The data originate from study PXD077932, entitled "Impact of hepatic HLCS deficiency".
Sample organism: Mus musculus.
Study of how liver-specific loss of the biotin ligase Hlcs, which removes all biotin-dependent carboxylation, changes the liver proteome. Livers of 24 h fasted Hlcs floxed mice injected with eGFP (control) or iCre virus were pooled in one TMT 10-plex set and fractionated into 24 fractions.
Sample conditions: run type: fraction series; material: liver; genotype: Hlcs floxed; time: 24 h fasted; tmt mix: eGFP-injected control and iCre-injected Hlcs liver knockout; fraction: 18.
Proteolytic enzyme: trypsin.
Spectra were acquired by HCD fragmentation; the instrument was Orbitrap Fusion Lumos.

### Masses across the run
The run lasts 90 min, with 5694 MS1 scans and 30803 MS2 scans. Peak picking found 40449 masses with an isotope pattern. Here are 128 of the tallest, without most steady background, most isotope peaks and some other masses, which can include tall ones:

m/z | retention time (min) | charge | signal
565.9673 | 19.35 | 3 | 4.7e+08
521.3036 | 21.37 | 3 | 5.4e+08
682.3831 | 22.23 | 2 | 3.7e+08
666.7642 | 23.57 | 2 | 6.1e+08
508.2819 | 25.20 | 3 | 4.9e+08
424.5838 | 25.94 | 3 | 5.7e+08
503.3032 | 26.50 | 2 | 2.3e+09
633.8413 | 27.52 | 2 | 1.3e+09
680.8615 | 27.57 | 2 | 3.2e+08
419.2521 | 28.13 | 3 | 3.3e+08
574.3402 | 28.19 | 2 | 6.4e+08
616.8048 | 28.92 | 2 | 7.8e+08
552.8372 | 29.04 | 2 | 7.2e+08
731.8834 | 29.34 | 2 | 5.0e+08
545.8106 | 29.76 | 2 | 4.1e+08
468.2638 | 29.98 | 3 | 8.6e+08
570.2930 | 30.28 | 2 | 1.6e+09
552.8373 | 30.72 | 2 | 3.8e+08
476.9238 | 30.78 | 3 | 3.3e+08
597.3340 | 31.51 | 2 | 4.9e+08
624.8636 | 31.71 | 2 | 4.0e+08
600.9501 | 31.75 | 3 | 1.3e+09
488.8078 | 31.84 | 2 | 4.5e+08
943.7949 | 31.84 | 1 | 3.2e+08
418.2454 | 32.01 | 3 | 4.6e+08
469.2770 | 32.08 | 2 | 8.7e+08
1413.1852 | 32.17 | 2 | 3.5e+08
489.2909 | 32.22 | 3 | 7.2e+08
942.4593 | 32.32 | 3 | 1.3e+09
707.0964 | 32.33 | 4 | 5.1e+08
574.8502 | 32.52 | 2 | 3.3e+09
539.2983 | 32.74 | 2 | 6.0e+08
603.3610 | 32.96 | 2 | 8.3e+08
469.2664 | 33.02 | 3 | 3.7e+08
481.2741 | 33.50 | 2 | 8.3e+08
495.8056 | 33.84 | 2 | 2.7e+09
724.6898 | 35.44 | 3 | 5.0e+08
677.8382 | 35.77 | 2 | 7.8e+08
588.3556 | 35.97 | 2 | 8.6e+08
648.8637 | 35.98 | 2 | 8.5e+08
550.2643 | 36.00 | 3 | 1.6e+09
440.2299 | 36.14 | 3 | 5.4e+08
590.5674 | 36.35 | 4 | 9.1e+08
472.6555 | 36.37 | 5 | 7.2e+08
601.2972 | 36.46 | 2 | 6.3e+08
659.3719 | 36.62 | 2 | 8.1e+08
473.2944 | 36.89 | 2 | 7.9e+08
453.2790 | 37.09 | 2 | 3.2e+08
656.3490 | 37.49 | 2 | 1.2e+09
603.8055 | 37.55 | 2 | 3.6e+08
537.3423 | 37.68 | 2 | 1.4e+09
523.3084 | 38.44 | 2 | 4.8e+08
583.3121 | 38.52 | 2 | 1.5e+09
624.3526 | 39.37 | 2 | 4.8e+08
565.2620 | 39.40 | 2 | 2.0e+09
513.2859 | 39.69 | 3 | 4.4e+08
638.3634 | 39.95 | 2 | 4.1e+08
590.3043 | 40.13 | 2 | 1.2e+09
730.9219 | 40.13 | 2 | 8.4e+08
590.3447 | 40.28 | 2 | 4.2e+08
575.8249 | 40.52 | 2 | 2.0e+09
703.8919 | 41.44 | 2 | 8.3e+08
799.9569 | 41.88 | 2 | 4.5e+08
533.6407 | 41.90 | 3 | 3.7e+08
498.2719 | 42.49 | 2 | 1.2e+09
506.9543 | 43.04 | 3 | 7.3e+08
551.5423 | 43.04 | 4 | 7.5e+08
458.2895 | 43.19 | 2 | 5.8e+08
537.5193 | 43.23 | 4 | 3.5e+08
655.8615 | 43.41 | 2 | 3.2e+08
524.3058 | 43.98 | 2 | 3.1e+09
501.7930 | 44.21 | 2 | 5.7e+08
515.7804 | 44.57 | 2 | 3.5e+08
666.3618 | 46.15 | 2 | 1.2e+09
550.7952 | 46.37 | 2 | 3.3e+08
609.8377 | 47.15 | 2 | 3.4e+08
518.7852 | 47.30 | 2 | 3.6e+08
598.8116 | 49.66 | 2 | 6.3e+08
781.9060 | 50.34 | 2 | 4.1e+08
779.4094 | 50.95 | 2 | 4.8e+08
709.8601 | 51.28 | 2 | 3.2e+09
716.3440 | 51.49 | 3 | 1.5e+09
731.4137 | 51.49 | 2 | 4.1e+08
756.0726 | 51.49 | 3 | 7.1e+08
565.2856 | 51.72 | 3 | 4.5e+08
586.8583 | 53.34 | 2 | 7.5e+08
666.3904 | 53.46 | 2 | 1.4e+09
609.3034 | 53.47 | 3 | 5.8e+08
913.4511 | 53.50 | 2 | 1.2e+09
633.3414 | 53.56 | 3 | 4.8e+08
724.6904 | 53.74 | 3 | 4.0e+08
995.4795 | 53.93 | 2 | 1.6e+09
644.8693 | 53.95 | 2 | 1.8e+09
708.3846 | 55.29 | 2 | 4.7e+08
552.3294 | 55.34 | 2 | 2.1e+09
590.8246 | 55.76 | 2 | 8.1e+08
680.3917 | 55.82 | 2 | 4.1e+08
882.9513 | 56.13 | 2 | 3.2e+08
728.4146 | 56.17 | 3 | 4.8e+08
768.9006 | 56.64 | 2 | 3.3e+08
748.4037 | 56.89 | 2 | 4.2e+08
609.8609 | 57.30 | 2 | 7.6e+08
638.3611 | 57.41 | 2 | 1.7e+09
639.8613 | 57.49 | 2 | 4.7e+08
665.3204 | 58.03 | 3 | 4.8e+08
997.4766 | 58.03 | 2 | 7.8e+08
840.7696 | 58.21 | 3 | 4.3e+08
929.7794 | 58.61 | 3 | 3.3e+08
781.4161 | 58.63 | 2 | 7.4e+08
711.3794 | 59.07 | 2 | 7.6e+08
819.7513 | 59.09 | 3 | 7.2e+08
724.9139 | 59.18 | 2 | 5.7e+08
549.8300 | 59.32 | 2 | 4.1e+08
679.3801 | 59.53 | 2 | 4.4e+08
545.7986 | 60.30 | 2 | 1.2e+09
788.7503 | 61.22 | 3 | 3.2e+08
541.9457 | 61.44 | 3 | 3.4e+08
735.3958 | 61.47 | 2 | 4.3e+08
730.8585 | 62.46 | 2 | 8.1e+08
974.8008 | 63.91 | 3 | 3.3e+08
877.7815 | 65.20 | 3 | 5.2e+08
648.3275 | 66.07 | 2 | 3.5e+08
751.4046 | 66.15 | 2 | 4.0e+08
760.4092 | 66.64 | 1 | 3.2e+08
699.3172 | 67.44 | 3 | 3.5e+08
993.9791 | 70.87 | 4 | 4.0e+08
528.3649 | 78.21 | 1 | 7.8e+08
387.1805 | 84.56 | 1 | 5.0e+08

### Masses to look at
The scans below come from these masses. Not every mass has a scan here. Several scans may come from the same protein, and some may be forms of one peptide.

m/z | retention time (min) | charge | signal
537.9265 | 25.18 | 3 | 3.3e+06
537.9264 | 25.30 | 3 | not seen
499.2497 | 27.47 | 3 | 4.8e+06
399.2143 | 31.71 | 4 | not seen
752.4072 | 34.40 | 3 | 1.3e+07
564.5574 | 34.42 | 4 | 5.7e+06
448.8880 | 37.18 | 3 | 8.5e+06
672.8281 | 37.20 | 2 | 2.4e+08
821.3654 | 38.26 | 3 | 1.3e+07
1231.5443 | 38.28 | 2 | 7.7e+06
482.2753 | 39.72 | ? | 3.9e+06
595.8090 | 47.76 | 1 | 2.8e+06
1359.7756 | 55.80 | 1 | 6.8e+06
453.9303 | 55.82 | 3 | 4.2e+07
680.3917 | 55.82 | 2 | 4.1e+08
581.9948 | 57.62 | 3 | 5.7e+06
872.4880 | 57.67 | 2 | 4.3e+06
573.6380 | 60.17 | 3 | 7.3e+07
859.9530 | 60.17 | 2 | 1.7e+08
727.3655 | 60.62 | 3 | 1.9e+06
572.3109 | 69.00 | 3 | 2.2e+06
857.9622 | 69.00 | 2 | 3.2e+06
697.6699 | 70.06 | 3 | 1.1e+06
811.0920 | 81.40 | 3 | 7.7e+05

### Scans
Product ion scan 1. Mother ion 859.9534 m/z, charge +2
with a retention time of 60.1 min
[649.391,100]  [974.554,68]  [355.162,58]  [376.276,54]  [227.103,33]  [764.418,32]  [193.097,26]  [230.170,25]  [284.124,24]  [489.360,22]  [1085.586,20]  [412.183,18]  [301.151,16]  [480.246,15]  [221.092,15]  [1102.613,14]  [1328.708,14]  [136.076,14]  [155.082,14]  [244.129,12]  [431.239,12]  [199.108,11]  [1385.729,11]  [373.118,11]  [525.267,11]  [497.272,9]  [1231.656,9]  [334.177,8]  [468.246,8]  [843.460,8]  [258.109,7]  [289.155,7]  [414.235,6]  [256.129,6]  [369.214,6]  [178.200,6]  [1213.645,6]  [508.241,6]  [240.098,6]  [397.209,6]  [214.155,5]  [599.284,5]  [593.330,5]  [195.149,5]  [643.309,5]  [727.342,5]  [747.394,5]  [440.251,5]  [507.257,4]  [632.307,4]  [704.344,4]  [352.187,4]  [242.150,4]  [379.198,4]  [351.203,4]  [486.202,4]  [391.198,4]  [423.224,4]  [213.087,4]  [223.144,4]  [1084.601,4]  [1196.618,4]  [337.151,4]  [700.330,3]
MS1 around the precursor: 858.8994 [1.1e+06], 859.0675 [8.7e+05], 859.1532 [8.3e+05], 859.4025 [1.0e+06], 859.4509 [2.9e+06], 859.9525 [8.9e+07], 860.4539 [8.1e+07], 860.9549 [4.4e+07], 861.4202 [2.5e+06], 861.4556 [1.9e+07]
Assignments: 376.28 [y1 +K(+229.16)], 489.36 [y2 +L], 649.39 [y3 +C(+57.02)], 764.42 [y4 +D], 974.55 [y6 +LP], 1102.61 [y7 +Q], 1231.66 [y8 +E], 1328.71 [y9 +P], 1385.73 [y10 +G], 221.09 [b2 +GY], 334.18 [b3 +L], 391.20 [b4 +G], 747.39 [y4-NH3], 843.46 [y5-H2O], 1084.60 [y7-H2O], 1085.59 [y7-NH3], 1213.65 [y8-H2O], 599.28 [b6-H2O], 727.34 [b7-H2O], 193.10 [a2], 155.08 [GP internal], 199.11 [PE-CO internal], 213.09 [PD internal], 214.16 [QL-CO internal], 227.10 [PE internal], 240.10 [EQ-H2O internal], 242.15 [QL internal], 258.11 [EQ internal], 284.12 [GPE internal], 337.15 [PEQ-H2O internal], 355.16 [PEQ internal], 373.12 [PDC(+57.02) internal], 397.21 [LGPE internal], 412.18 [GPEQ internal], 468.25 [PEQL internal], 486.20 [LPDC(+57.02) internal], 136.08 [imm Y], 230.17 [cleaved tag]
Assignment: GYLGPEQLPDC(+57.02)LK(+229.16)
Reliability: 0.99
Protein: Malate dehydrogenase, mitochondrial (Mdh2, P08249)

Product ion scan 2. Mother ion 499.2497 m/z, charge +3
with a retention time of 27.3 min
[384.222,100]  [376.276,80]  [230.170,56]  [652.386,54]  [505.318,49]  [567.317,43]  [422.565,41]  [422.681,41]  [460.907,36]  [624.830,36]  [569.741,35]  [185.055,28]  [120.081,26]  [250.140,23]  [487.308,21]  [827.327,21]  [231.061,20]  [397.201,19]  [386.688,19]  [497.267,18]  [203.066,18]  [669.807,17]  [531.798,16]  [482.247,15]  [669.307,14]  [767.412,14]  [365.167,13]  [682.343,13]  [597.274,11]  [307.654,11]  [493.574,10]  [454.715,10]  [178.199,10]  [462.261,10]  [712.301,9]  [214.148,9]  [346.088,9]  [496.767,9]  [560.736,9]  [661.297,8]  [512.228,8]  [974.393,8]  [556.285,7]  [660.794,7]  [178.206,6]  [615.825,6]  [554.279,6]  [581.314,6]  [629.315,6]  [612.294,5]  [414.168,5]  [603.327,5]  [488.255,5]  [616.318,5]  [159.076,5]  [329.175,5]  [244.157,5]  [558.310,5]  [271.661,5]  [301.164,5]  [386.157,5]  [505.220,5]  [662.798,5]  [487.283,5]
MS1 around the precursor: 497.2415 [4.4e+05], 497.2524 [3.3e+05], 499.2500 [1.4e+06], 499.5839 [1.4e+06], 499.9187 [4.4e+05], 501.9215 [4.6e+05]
Assignments: 376.28 [y1 +K(+229.16)], 505.32 [y2 +E], 652.39 [y3 +F], 767.41 [y4 +D], 462.26 [y5++ +R], 384.22 [y7+++ +AR], 422.57 [y8+++ +D], 460.91 [y9+++ +D], 231.06 [b2 +DD], 346.09 [b3 +D], 365.17 [b6++ +ARR], 422.68 [b7++ +D], 560.74 [b9++ +FE], 487.31 [y2-H2O], 244.16 [y2-H2O++], 531.80 [y6-NH3++], 567.32 [y7-NH3++], 624.83 [y8-NH3++], 682.34 [y9-NH3++], 712.30 [b6-NH3], 827.33 [b7-NH3], 414.17 [b7-NH3++], 974.39 [b8-NH3], 203.07 [a2], 493.57 [prec-NH3+++], 120.08 [imm F], 230.17 [cleaved tag]
Assignment: DDDARRDFEK(+229.16)
Reliability: 0.99
Protein: Tetratricopeptide repeat protein 36 (Ttc36, Q8VBW8)

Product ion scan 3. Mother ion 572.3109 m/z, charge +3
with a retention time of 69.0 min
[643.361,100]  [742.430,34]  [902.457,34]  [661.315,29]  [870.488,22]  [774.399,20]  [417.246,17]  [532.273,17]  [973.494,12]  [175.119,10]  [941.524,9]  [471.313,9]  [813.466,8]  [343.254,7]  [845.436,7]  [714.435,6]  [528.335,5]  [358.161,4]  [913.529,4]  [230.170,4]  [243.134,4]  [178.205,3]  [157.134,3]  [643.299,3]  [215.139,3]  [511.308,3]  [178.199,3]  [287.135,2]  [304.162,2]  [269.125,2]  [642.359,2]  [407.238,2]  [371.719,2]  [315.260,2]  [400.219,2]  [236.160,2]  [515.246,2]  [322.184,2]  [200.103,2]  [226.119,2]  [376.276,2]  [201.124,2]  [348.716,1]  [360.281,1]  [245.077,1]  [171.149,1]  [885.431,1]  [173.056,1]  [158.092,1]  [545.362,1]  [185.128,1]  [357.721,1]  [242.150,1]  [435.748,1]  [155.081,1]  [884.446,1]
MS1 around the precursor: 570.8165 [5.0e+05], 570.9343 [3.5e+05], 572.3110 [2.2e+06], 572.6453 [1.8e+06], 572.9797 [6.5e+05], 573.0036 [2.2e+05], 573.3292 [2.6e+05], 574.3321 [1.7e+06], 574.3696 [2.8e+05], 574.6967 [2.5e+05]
Assignments: 175.12 [y1 +R], 304.16 [y2 +E], 417.25 [y3 +L], 532.27 [y4 +D], 661.32 [y5 +E], 774.40 [y6 +L], 845.44 [y7 +A], 902.46 [y8 +G], 973.49 [y9 +A], 343.25 [b1 +(+229.16)-L], 471.31 [b2 +Q], 528.34 [b3 +G], 643.36 [b4 +D], 742.43 [b5 +V], 813.47 [b6 +A], 870.49 [b7 +G], 941.52 [b8 +A], 158.09 [y1-NH3], 287.14 [y2-NH3], 400.22 [y3-NH3], 515.25 [y4-NH3], 643.30 [y5-H2O], 884.45 [y8-H2O], 885.43 [y8-NH3], 511.31 [b3-NH3], 315.26 [a1], 714.44 [a5], 913.53 [a8], 157.13 [AL-CO internal], 173.06 [GD internal], 185.13 [AL internal], 200.10 [AGA internal], 215.14 [LE-CO internal], 242.15 [GAL internal], 243.13 [LE internal], 245.08 [ED internal], 358.16 [LED internal], 230.17 [cleaved tag]
Assignment: (+229.16)-LQGDVAGALEDLER
Reliability: 0.99
Protein: Tetratricopeptide repeat protein 36 (Ttc36, Q8VBW8)

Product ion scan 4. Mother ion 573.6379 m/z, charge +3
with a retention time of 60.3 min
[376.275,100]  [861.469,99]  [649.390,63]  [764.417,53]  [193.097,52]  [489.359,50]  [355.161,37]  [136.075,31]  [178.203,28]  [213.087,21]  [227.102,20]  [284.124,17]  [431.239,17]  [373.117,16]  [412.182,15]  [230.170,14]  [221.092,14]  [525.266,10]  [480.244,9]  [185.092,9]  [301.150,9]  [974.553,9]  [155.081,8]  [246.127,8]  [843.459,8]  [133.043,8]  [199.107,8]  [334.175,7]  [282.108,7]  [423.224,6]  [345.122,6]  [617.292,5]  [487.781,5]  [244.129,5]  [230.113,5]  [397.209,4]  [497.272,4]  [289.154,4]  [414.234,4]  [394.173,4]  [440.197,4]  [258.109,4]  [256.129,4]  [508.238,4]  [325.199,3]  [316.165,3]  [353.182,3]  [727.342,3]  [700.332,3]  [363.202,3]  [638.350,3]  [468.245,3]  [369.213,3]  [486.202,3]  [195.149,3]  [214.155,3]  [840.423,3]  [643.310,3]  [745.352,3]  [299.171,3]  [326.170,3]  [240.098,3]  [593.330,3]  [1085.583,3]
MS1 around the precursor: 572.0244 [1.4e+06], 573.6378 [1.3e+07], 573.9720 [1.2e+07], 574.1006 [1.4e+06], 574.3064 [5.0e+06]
Same neutral mass as scan 1, in a different charge state and at about the same time. Shared peaks include that scan's b2, b3, y1, y2, y3, y4 and y6.
Assignments: 376.28 [y1 +K(+229.16)], 489.36 [y2 +L], 649.39 [y3 +C(+57.02)], 325.20 [y3++], 764.42 [y4 +D], 861.47 [y5 +P], 431.24 [y5++], 974.55 [y6 +L], 487.78 [y6++], 221.09 [b2 +GY], 334.18 [b3 +L], 617.29 [b6 +GPE], 745.35 [b7 +Q], 843.46 [y5-H2O], 1085.58 [y7-NH3], 316.17 [b3-H2O], 727.34 [b7-H2O], 840.42 [b8-H2O], 193.10 [a2], 155.08 [GP internal], 185.09 [PD-CO internal], 199.11 [PE-CO internal], 213.09 [PD internal], 227.10 [PE internal], 230.11 [EQ-CO internal], 240.10 [EQ-H2O internal], 258.11 [EQ internal], 284.12 [GPE internal], 326.17 [LPD internal], 355.16 [PEQ internal], 373.12 [PDC(+57.02) internal], 397.21 [LGPE internal], 412.18 [GPEQ internal], 468.25 [PEQL internal], 486.20 [LPDC(+57.02) internal], 133.04 [imm C(cam)], 136.08 [imm Y], 230.17 [cleaved tag]
Assignment: GYLGPEQLPDC(+57.02)LK(+229.16)
Reliability: 0.99
Protein: Malate dehydrogenase, mitochondrial (Mdh2, P08249)

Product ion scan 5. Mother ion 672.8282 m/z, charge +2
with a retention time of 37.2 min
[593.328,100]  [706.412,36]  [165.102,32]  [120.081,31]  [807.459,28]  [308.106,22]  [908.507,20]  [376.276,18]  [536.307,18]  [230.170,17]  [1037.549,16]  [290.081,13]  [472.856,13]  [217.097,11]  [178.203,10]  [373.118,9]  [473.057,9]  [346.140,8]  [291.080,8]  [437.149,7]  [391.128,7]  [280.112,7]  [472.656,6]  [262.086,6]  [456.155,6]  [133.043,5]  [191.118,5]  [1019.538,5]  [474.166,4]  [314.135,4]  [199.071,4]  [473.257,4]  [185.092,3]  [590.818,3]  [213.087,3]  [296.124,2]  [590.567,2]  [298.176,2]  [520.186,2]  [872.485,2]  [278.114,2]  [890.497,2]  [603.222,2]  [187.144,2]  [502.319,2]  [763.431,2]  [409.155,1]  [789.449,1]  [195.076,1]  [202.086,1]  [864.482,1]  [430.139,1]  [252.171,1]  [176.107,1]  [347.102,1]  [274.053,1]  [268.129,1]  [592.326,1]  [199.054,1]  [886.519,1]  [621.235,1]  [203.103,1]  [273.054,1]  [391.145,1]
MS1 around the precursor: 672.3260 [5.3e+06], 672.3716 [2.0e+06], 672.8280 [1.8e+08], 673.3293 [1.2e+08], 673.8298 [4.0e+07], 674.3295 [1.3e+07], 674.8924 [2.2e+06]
Assignments: 376.28 [y1 +K(+229.16)], 536.31 [y2 +C(+57.02)], 593.33 [y3 +G], 706.41 [y4 +I], 807.46 [y5 +T], 908.51 [y6 +T], 1037.55 [y7 +E], 308.11 [b2 +FC(+57.02)], 437.15 [b3 +E], 789.45 [y5-H2O], 890.50 [y6-H2O], 1019.54 [y7-H2O], 520.19 [b4-H2O], 621.24 [b5-H2O], 280.11 [a2], 409.16 [a3], 185.09 [TT-H2O internal], 203.10 [TT internal], 262.09 [C(+57.02)E-CO internal], 290.08 [C(+57.02)E internal], 373.12 [C(+57.02)ET-H2O internal], 391.13 [C(+57.02)ET internal], 120.08 [imm F], 133.04 [imm C(cam)], 230.17 [cleaved tag]
Assignment: FC(+57.02)ETTIGC(+57.02)K(+229.16)
Reliability: 0.99
Protein: Glycerol-3-phosphate dehydrogenase [NAD(+)], cytoplasmic (Gpd1, P13707)

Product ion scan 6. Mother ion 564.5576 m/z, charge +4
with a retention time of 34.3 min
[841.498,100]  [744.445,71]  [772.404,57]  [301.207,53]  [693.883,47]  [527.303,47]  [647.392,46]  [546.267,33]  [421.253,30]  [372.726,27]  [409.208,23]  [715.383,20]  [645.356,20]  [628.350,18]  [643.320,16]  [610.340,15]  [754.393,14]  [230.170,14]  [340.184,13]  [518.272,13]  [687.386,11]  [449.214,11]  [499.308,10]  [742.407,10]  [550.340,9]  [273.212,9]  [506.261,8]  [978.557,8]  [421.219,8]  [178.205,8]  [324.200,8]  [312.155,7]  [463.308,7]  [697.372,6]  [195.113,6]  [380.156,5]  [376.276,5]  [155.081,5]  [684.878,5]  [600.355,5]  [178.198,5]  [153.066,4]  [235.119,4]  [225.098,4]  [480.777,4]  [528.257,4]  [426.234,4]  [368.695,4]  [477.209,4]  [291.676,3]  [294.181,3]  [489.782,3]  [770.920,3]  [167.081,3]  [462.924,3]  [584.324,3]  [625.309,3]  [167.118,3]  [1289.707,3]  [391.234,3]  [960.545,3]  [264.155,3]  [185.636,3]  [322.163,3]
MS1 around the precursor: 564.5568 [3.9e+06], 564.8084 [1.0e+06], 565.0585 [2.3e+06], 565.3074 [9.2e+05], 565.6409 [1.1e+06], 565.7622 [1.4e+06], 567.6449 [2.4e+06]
Assignments: 376.28 [y1 +K(+229.16)], 463.31 [y2 +S], 550.34 [y3 +S], 647.39 [y4 +P], 324.20 [y4++], 744.45 [y5 +P], 372.73 [y5++], 841.50 [y6 +P], 421.25 [y6++], 978.56 [y7 +H], 489.78 [y7++], 1289.71 [y10 +PVD], 645.36 [y10++], 693.88 [y11++ +P], 462.92 [y11+++], 742.41 [y12++ +P], 770.92 [y13++ +G], 301.21 [b1 +(+229.16)-A], 527.30 [b3 +PE], 628.35 [b4 +T], 715.38 [b5 +S], 772.40 [b6 +G], 960.55 [y7-H2O], 480.78 [y7-H2O++], 684.88 [y11-H2O++], 610.34 [b4-H2O], 697.37 [b5-H2O], 754.39 [b6-H2O], 273.21 [a1], 499.31 [a3], 600.36 [a4], 687.39 [a5], 155.08 [GP internal], 167.12 [PP-CO internal], 195.11 [PP internal], 235.12 [HP internal], 294.18 [PPV internal], 312.16 [PVD internal], 391.23 [PPPV internal], 409.21 [PPVD internal], 449.21 [PVDH internal], 506.26 [PPPVD internal], 546.27 [PPVDH internal], 643.32 [PPPVDH internal], 230.17 [cleaved tag]
Assignment: (+229.16)-APETSGPPPVDHPPPSSK(+229.16)
Reliability: 0.99
Protein: Steroid receptor RNA activator 1 (Sra1, Q80VJ2)

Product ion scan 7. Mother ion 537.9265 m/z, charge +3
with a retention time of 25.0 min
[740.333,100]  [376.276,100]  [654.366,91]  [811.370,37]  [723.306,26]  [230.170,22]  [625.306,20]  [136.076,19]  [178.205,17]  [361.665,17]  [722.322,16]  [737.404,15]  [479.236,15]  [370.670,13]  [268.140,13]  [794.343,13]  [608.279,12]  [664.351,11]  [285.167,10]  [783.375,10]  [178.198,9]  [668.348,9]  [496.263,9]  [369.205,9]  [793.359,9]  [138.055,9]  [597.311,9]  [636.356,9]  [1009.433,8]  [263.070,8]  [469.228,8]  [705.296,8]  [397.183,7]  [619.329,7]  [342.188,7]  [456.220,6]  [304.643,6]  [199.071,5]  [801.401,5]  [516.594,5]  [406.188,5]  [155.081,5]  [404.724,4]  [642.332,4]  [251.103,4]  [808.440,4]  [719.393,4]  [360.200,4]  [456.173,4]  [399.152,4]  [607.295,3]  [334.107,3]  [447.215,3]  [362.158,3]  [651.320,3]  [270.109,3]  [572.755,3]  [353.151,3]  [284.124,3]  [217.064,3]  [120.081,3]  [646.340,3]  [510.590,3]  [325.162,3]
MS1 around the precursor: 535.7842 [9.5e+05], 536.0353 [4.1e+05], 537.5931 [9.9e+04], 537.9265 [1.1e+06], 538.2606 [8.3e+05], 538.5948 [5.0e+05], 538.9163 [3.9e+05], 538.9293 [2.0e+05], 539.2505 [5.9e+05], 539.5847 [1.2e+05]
Assignments: 376.28 [y1 +K(+229.16)], 654.37 [y3 +DY], 801.40 [y4 +M(+15.99)], 285.17 [b2 +QR], 342.19 [b3 +G], 496.26 [b5 +PG], 625.31 [b6 +E], 740.33 [b7 +D], 370.67 [b7++], 811.37 [b8 +A], 406.19 [b8++], 636.36 [y3-H2O], 737.40 [y4-CH4SO], 808.44 [y5-CH4SO], 268.14 [b2-NH3], 325.16 [b3-NH3], 479.24 [b5-NH3], 607.30 [b6-H2O], 608.28 [b6-NH3], 304.64 [b6-NH3++], 722.32 [b7-H2O], 723.31 [b7-NH3], 361.67 [b7-H2O++], 362.16 [b7-NH3++], 793.36 [b8-H2O], 794.34 [b8-NH3], 397.18 [b8-H2O++], 1009.43 [b10-CH4SO], 597.31 [a6], 783.38 [a8], 516.59 [prec-CH4SO+++], 155.08 [GP internal], 263.07 [M(+15.99)D internal], 284.12 [PGE internal], 334.11 [DAM(+15.99) internal], 399.15 [PGED internal], 136.08 [imm Y], 230.17 [cleaved tag]
Assignment: QRGPGEDAM(+15.99)DYK(+229.16)
Reliability: 0.99
Protein: RAC-beta serine/threonine-protein kinase (Akt2, Q60823)

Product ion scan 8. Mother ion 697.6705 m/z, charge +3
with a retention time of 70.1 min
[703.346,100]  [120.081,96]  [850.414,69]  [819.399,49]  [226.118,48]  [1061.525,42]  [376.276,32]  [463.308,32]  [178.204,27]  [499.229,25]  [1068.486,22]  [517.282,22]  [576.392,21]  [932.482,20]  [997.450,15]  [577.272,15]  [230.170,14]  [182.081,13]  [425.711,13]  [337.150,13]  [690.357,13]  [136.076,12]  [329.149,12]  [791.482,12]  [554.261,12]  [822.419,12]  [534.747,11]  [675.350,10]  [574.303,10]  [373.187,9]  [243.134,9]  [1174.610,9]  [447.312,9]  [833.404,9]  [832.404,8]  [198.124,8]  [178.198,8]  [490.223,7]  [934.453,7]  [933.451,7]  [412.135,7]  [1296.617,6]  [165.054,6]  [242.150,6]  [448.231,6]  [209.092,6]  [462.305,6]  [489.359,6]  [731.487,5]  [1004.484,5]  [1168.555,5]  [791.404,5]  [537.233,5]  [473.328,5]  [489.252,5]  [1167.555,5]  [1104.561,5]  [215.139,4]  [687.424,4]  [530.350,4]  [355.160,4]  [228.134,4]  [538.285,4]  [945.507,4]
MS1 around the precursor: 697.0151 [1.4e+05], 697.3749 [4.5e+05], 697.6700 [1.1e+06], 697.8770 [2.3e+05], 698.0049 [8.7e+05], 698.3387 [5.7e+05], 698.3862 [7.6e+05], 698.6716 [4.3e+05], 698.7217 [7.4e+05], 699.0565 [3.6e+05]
Assignments: 182.08 [y1 +Y], 329.15 [y2 +F], 554.26 [y4 +PQ], 517.28 [b3 +(+229.16)-TAD], 574.30 [b4 +G], 703.35 [b5 +E], 850.41 [b6 +F], 997.45 [b7 +M(+15.99)], 1068.49 [b8 +A], 1167.56 [b9 +V], 537.23 [y4-NH3], 832.40 [b6-H2O], 933.45 [b7-CH4SO], 1004.48 [b8-CH4SO], 675.35 [a5], 822.42 [a6], 198.12 [PQ-CO internal], 215.14 [IE-CO internal], 226.12 [PQ internal], 228.13 [AVG internal], 242.15 [GAI internal], 243.13 [IE internal], 337.15 [EPQ-H2O internal], 355.16 [EPQ internal], 373.19 [PQF internal], 120.08 [imm F], 136.08 [imm Y], 230.17 [cleaved tag], 833.40 [b6-H2O isotope], 934.45 [b7-CH4SO isotope], 1168.56 [b9 isotope]
Assignment: (+229.16)-TADGEFM(+15.99)AVGAIEPQFY
Reliability: 0.99
Protein: Alpha-methylacyl-CoA racemase (Amacr, O09174)

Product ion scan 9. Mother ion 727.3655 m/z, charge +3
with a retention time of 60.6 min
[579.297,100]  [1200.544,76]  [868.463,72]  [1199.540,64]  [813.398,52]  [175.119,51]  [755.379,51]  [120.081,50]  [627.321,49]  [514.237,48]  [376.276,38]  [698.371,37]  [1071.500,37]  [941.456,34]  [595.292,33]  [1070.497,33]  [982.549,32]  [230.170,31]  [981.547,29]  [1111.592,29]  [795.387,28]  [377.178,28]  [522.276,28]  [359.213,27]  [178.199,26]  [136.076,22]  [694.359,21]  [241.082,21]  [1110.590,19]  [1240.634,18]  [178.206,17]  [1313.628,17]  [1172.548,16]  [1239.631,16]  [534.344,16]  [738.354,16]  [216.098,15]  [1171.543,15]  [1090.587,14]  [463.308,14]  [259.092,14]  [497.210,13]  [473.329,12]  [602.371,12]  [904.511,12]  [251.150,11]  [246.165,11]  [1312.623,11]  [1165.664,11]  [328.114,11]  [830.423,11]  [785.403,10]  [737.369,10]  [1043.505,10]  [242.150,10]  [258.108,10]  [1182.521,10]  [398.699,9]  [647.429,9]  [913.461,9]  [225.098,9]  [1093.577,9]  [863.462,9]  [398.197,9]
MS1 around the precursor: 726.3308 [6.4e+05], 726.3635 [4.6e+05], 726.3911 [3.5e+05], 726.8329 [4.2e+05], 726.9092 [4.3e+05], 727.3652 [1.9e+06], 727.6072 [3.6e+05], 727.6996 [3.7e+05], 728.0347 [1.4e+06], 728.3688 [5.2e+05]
Assignments: 175.12 [y1 +R], 377.18 [y3 +SD], 514.24 [y4 +H], 627.32 [y5 +L], 755.38 [y6 +Q], 868.46 [y7 +L], 981.55 [y8 +I], 1110.59 [y9 +E], 1239.63 [y10 +E], 359.21 [b1 +(+229.16)-E], 522.28 [b2 +Y], 579.30 [b3 +G], 813.40 [b5 +FS], 941.46 [b6 +Q], 1070.50 [b7 +E], 1199.54 [b8 +E], 1312.62 [b9 +I], 497.21 [y4-NH3], 737.37 [y6-H2O], 738.35 [y6-NH3], 795.39 [b5-H2O], 1182.52 [b8-NH3], 785.40 [a5], 913.46 [a6], 1171.54 [a8], 216.10 [SQ internal], 225.10 [HS internal], 241.08 [EE-H2O internal], 242.15 [LQ internal], 251.15 [LH internal], 258.11 [QE internal], 259.09 [EE internal], 120.08 [imm F], 136.08 [imm Y], 230.17 [cleaved tag], 982.55 [y8 isotope], 1071.50 [b7 isotope], 1172.55 [a8 isotope], 1200.54 [b8 isotope], 1240.63 [y10 isotope], 1313.63 [b9 isotope]
Assignment: (+229.16)-EYGFSQEEILQLHSDR
Reliability: 0.99
Protein: Alpha-methylacyl-CoA racemase (Amacr, O09174)

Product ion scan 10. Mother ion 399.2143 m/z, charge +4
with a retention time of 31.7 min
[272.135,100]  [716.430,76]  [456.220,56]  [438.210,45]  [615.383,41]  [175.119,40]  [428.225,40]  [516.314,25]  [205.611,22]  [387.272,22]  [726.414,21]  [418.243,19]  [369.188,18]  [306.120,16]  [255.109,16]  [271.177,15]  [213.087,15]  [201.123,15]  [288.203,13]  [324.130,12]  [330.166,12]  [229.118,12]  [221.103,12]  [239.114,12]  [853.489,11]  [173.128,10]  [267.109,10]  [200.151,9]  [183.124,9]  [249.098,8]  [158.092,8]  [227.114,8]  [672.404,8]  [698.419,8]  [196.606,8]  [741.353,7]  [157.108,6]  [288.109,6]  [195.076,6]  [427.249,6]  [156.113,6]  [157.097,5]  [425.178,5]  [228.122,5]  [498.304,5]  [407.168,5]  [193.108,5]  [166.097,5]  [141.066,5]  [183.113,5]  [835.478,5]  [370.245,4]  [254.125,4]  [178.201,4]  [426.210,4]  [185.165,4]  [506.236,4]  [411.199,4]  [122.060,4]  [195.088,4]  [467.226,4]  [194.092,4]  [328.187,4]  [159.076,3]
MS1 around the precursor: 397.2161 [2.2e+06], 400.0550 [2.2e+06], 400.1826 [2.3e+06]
Assignments: 175.12 [y1 +R], 288.20 [y2 +L], 387.27 [y3 +V], 516.31 [y4 +E], 615.38 [y5 +V], 716.43 [y6 +T], 853.49 [y7 +H], 427.25 [y7++], 272.14 [b2 +RD], 369.19 [b3 +P], 456.22 [b4 +S], 741.35 [b7 +VGE], 157.11 [y1-H2O], 158.09 [y1-NH3], 271.18 [y2-NH3], 370.25 [y3-NH3], 498.30 [y4-H2O], 698.42 [y6-H2O], 835.48 [y7-H2O], 418.24 [y7-H2O++], 254.13 [b2-H2O], 255.11 [b2-NH3], 438.21 [b4-H2O], 428.23 [a4], 157.10 [VG internal], 173.13 [TV-CO internal], 183.11 [TV-H2O internal], 201.12 [TV internal], 213.09 [DP internal], 221.10 [HT-H2O internal], 229.12 [VE internal], 239.11 [HT internal], 249.10 [EH-H2O internal], 267.11 [EH internal], 306.12 [GEH-H2O internal], 324.13 [GEH internal], 328.19 [VEV internal], 330.17 [TVE internal], 425.18 [GEHT internal], 467.23 [EHTV internal]
Assignment: RDPSVGEHTVEVLR
Reliability: 0.99
Protein: Alpha-methylacyl-CoA racemase (Amacr, O09174)

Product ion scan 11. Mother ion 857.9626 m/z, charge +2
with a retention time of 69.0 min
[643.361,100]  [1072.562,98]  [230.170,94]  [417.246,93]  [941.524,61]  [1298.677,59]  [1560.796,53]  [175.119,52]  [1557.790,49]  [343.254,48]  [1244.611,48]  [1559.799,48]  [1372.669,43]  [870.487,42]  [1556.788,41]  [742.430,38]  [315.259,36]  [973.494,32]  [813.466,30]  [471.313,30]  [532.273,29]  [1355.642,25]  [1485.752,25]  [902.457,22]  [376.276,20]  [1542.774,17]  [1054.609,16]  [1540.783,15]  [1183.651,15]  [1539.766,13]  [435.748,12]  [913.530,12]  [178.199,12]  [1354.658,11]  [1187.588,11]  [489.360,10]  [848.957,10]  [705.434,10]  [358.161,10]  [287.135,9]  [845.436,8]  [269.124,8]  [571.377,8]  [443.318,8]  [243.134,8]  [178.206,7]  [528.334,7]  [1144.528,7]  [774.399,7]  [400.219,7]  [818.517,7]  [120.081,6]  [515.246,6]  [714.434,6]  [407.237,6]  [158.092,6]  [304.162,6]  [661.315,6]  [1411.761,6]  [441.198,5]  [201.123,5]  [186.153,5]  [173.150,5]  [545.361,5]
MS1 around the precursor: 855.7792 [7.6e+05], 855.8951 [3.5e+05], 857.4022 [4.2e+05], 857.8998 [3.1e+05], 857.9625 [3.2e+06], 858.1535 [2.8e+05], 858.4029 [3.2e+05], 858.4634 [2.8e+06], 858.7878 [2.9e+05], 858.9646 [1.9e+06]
The same neutral mass as scan 3, at another charge and at about the same time. The peaks in common include scan 3's y2, y3, y4, y5, y6, y7, y8 and y9.
Assignments: 175.12 [y1 +R], 304.16 [y2 +E], 417.25 [y3 +L], 532.27 [y4 +D], 661.32 [y5 +E], 774.40 [y6 +L], 845.44 [y7 +A], 902.46 [y8 +G], 973.49 [y9 +A], 1072.56 [y10 +V], 1187.59 [y11 +D], 1244.61 [y12 +G], 1372.67 [y13 +Q], 343.25 [b1 +(+229.16)-L], 471.31 [b2 +Q], 528.33 [b3 +G], 643.36 [b4 +D], 742.43 [b5 +V], 813.47 [b6 +A], 870.49 [b7 +G], 941.52 [b8 +A], 1054.61 [b9 +L], 1183.65 [b10 +E], 1298.68 [b11 +D], 1411.76 [b12 +L], 158.09 [y1-NH3], 287.14 [y2-NH3], 400.22 [y3-NH3], 515.25 [y4-NH3], 1354.66 [y13-H2O], 1355.64 [y13-NH3], 315.26 [a1], 443.32 [a2], 714.43 [a5], 913.53 [a8], 848.96 [prec-H2O++], 243.13 [LE internal], 358.16 [LED internal], 230.17 [cleaved tag]
Assignment: (+229.16)-LQGDVAGALEDLER
Reliability: 0.99
Protein: Tetratricopeptide repeat protein 36 (Ttc36, Q8VBW8)

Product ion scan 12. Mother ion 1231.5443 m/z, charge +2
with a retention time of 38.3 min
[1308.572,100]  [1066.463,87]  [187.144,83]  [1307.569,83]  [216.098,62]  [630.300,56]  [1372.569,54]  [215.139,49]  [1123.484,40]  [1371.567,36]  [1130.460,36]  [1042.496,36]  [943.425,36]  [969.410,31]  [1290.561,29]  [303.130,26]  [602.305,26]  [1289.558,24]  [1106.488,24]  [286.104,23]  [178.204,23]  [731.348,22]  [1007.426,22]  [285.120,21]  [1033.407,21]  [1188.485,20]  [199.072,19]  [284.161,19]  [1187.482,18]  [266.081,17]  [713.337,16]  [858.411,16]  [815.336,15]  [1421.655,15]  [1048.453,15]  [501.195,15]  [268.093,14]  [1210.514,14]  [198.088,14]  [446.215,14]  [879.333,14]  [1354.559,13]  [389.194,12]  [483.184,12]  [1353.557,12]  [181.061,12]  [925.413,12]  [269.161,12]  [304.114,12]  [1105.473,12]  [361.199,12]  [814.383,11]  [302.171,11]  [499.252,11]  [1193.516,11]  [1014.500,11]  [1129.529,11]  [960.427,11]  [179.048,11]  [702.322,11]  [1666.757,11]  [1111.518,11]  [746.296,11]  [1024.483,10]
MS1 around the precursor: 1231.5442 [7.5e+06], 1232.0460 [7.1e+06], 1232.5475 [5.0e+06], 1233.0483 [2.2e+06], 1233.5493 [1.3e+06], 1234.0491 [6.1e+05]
Assignments: 179.05 [y1 +C(+57.02)], 266.08 [y2 +S], 879.33 [y7], 1033.41 [y9 +PG], 1130.46 [y10 +P], 1187.48 [y11 +G], 1371.57 [y13 +PS], 215.14 [b2 +TL], 302.17 [b3 +S], 815.34 [y7-CH4SO], 969.41 [y9-CH4SO], 1066.46 [y10-CH4SO], 1123.48 [y11-CH4SO], 1210.51 [y12-CH4SO], 1307.57 [y13-CH4SO], 1353.56 [y13-H2O], 284.16 [b3-H2O], 499.25 [b5-H2O], 960.43 [b10-H2O], 187.14 [a2], 285.12 [SQS-H2O internal], 286.10 [SSE-H2O internal], 303.13 [SQS internal], 304.11 [SSE internal], 389.19 [PPGH internal], 1188.49 [y11 isotope], 1308.57 [y13-CH4SO isotope], 1354.56 [y13-H2O isotope], 1372.57 [y13 isotope]
Assignment: TLSQSSESGTLPSGPPGHTM(+15.99)EVSC(+57.02)
Reliability: 0.85
Protein: Protein NDRG2 (Ndrg2, Q9QYG0)

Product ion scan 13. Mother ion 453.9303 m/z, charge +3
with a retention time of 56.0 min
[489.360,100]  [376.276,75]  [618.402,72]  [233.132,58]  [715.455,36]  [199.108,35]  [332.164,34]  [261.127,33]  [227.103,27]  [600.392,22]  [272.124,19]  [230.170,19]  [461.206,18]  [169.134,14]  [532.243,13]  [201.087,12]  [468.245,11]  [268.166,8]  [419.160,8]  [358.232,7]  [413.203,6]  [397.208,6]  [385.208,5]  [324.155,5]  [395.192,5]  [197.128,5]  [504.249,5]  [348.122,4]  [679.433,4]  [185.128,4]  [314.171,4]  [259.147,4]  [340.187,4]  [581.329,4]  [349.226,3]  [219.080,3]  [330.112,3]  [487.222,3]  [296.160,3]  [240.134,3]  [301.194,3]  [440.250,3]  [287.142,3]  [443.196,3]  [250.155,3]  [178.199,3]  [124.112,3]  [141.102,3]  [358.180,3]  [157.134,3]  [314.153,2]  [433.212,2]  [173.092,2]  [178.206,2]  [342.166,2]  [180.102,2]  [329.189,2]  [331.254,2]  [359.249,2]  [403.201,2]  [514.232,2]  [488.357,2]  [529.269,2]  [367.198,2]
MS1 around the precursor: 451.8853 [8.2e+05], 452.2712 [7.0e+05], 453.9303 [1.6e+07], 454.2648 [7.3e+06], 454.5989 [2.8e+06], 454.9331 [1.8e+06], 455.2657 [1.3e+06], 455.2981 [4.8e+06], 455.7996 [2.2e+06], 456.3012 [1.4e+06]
Assignments: 376.28 [y1 +K(+229.16)], 489.36 [y2 +L], 618.40 [y3 +E], 715.46 [y4 +P], 358.23 [y4++], 261.13 [b2 +M(+15.99)I], 332.16 [b3 +A], 461.21 [b4 +E], 532.24 [b5 +A], 359.25 [y1-NH3], 600.39 [y3-H2O], 301.19 [y3-NH3++], 349.23 [y4-H2O++], 197.13 [b2-CH4SO], 268.17 [b3-CH4SO], 314.15 [b3-H2O], 397.21 [b4-CH4SO], 443.20 [b4-H2O], 468.25 [b5-CH4SO], 514.23 [b5-H2O], 581.33 [b6-CH4SO], 233.13 [a2], 433.21 [a4], 504.25 [a5], 157.13 [IA-CO internal], 173.09 [AE-CO internal], 185.13 [IA internal], 199.11 [PE-CO internal], 201.09 [AE internal], 227.10 [PE internal], 272.12 [AEA internal], 296.16 [IAE-H2O internal], 314.17 [IAE internal], 340.19 [IPE internal], 385.21 [IAEA internal], 230.17 [cleaved tag]
Assignment: M(+15.99)IAEAIPELK(+229.16)
Reliability: 0.99
Protein: Malate dehydrogenase, mitochondrial (Mdh2, P08249)

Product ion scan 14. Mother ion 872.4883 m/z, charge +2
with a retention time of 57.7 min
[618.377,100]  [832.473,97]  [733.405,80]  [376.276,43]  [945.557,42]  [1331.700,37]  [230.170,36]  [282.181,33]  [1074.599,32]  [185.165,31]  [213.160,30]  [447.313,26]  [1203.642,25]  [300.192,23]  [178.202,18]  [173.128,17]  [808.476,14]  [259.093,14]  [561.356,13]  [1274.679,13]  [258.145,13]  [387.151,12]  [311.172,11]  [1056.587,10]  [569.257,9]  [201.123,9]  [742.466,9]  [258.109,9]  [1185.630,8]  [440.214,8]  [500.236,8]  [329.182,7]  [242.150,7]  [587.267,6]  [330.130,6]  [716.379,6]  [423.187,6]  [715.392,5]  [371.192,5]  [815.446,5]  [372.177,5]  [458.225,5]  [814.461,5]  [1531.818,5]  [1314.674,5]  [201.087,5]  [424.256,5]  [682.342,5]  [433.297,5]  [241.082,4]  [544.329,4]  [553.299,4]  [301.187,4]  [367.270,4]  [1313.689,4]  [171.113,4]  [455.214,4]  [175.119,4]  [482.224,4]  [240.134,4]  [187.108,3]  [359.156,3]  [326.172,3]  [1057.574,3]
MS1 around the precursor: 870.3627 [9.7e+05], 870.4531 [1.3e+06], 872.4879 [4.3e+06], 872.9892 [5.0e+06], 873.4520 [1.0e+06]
Assignments: 376.28 [y1 +K(+229.16)], 447.31 [y2 +A], 561.36 [y3 +N], 618.38 [y4 +G], 733.41 [y5 +D], 832.47 [y6 +V], 945.56 [y7 +I], 1074.60 [y8 +E], 1203.64 [y9 +E], 1274.68 [y10 +A], 1331.70 [y11 +G], 1531.82 [y13 +SI], 213.16 [b2 +LV], 300.19 [b3 +S], 544.33 [y3-NH3], 715.39 [y5-H2O], 716.38 [y5-NH3], 814.46 [y6-H2O], 815.45 [y6-NH3], 1056.59 [y8-H2O], 1057.57 [y8-NH3], 1185.63 [y9-H2O], 1313.69 [y11-H2O], 1314.67 [y11-NH3], 282.18 [b3-H2O], 185.17 [a2], 171.11 [IG internal], 173.13 [SI-CO internal], 187.11 [VS internal], 201.09 [AE internal], 201.12 [SI internal], 240.13 [SIG-H2O internal], 241.08 [EE-H2O internal], 242.15 [IGA internal], 258.11 [GAE internal], 258.15 [SIG internal], 259.09 [EE internal], 329.18 [SIGA internal], 330.13 [AEE internal], 371.19 [IGAE internal], 372.18 [EEI internal], 387.15 [GAEE internal], 230.17 [cleaved tag]
Assignment: LVSIGAEEIVDGNAK(+229.16)
Reliability: 0.99
Protein: Alpha-actinin-4 (Actn4, P57780)

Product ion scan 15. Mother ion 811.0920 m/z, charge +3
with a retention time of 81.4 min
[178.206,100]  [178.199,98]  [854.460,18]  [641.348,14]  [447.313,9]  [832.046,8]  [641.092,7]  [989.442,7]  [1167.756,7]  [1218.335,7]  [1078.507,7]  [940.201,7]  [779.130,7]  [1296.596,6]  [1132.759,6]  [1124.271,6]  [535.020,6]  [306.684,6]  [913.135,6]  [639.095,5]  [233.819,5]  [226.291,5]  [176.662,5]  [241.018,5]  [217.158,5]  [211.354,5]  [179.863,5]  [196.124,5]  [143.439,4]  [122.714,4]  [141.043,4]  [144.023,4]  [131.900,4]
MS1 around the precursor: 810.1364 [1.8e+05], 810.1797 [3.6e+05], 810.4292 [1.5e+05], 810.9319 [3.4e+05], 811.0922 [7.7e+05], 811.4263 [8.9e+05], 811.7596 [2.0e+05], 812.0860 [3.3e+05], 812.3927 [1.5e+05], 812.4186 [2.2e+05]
Assignments: no assignments
Assignment: not identified

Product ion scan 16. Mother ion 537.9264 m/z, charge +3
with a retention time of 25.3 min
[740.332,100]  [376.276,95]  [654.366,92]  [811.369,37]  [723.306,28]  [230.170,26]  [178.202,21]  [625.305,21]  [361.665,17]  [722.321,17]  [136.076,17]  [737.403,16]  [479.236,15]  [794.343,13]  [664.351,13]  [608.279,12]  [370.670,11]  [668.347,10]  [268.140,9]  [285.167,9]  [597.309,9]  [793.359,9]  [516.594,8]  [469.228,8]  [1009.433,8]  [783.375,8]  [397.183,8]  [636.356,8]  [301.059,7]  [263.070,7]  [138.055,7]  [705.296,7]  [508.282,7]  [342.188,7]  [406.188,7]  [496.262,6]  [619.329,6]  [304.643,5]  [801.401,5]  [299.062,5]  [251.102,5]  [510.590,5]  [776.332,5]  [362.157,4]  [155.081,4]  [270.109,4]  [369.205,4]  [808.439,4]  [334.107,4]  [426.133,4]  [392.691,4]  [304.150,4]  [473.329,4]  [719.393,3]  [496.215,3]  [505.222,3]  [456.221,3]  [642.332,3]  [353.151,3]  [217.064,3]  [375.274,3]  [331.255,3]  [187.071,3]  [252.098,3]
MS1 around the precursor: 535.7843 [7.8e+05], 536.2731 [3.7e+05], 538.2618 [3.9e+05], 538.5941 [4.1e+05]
Same precursor as scan 7 and at about the same time. The peaks in common include that scan's b6, b7, b7++, b8, b8++, y1, y3 and y4.
Assignments: 376.28 [y1 +K(+229.16)], 654.37 [y3 +DY], 801.40 [y4 +M(+15.99)], 285.17 [b2 +QR], 342.19 [b3 +G], 496.26 [b5 +PG], 625.31 [b6 +E], 740.33 [b7 +D], 370.67 [b7++], 811.37 [b8 +A], 406.19 [b8++], 636.36 [y3-H2O], 737.40 [y4-CH4SO], 392.69 [y4-NH3++], 808.44 [y5-CH4SO], 268.14 [b2-NH3], 479.24 [b5-NH3], 608.28 [b6-NH3], 304.15 [b6-H2O++], 304.64 [b6-NH3++], 722.32 [b7-H2O], 723.31 [b7-NH3], 361.67 [b7-H2O++], 362.16 [b7-NH3++], 793.36 [b8-H2O], 794.34 [b8-NH3], 397.18 [b8-H2O++], 1009.43 [b10-CH4SO], 597.31 [a6], 783.38 [a8], 516.59 [prec-CH4SO+++], 155.08 [GP internal], 187.07 [GE internal], 263.07 [M(+15.99)D internal], 334.11 [DAM(+15.99) internal], 426.13 [M(+15.99)DY internal], 136.08 [imm Y], 230.17 [cleaved tag]
Assignment: QRGPGEDAM(+15.99)DYK(+229.16)
Reliability: 0.99
Protein: RAC-beta serine/threonine-protein kinase (Akt2, Q60823)

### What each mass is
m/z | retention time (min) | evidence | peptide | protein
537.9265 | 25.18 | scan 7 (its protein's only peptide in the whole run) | QRGPGEDAM(+15.99)DYK(+229.16) | Akt2 (rests on one peptide)
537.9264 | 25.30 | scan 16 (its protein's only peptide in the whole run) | QRGPGEDAM(+15.99)DYK(+229.16) | Akt2 (rests on one peptide)
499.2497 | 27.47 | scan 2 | DDDARRDFEK(+229.16) | Ttc36
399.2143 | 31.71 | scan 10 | RDPSVGEHTVEVLR | Amacr
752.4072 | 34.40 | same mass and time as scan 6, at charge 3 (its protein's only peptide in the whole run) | (+229.16)-APETSGPPPVDHPPPSSK(+229.16) | Sra1 (rests on one peptide)
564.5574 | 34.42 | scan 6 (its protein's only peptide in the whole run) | (+229.16)-APETSGPPPVDHPPPSSK(+229.16) | Sra1 (rests on one peptide)
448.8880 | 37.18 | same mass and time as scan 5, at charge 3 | FC(+57.02)ETTIGC(+57.02)K(+229.16) | Gpd1
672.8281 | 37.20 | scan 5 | FC(+57.02)ETTIGC(+57.02)K(+229.16) | Gpd1
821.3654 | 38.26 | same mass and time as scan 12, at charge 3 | TLSQSSESGTLPSGPPGHTM(+15.99)EVSC(+57.02) | Ndrg2
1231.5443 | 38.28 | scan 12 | TLSQSSESGTLPSGPPGHTM(+15.99)EVSC(+57.02) | Ndrg2
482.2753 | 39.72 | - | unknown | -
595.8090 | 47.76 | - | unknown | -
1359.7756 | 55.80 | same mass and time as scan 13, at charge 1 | M(+15.99)IAEAIPELK(+229.16) | Mdh2
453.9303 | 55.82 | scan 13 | M(+15.99)IAEAIPELK(+229.16) | Mdh2
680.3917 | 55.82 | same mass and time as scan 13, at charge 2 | M(+15.99)IAEAIPELK(+229.16) | Mdh2
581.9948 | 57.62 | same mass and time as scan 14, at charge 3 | LVSIGAEEIVDGNAK(+229.16) | Actn4
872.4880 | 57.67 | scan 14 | LVSIGAEEIVDGNAK(+229.16) | Actn4
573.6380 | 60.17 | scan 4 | GYLGPEQLPDC(+57.02)LK(+229.16) | Mdh2
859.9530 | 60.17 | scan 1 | GYLGPEQLPDC(+57.02)LK(+229.16) | Mdh2
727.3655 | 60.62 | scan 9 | (+229.16)-EYGFSQEEILQLHSDR | Amacr
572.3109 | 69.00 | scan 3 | (+229.16)-LQGDVAGALEDLER | Ttc36
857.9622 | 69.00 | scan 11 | (+229.16)-LQGDVAGALEDLER | Ttc36
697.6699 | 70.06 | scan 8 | (+229.16)-TADGEFM(+15.99)AVGAIEPQFY | Amacr
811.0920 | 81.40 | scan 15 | unknown | -

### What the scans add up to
- Scans 1, 4 and 13: 2 peptides of Malate dehydrogenase, mitochondrial (Mdh2, P08249). These scans cover residues 79-91 and 315-324 of its 338 residues.
- Scans 2, 3 and 11: 2 peptides of Tetratricopeptide repeat protein 36 (Ttc36, Q8VBW8). These scans cover residues 94-107 and 136-145 of its 186 residues.
- Scans 8, 9 and 10: 3 peptides of Alpha-methylacyl-CoA racemase (Amacr, O09174). These scans cover residues 224-240 and 341-370 of its 381 residues.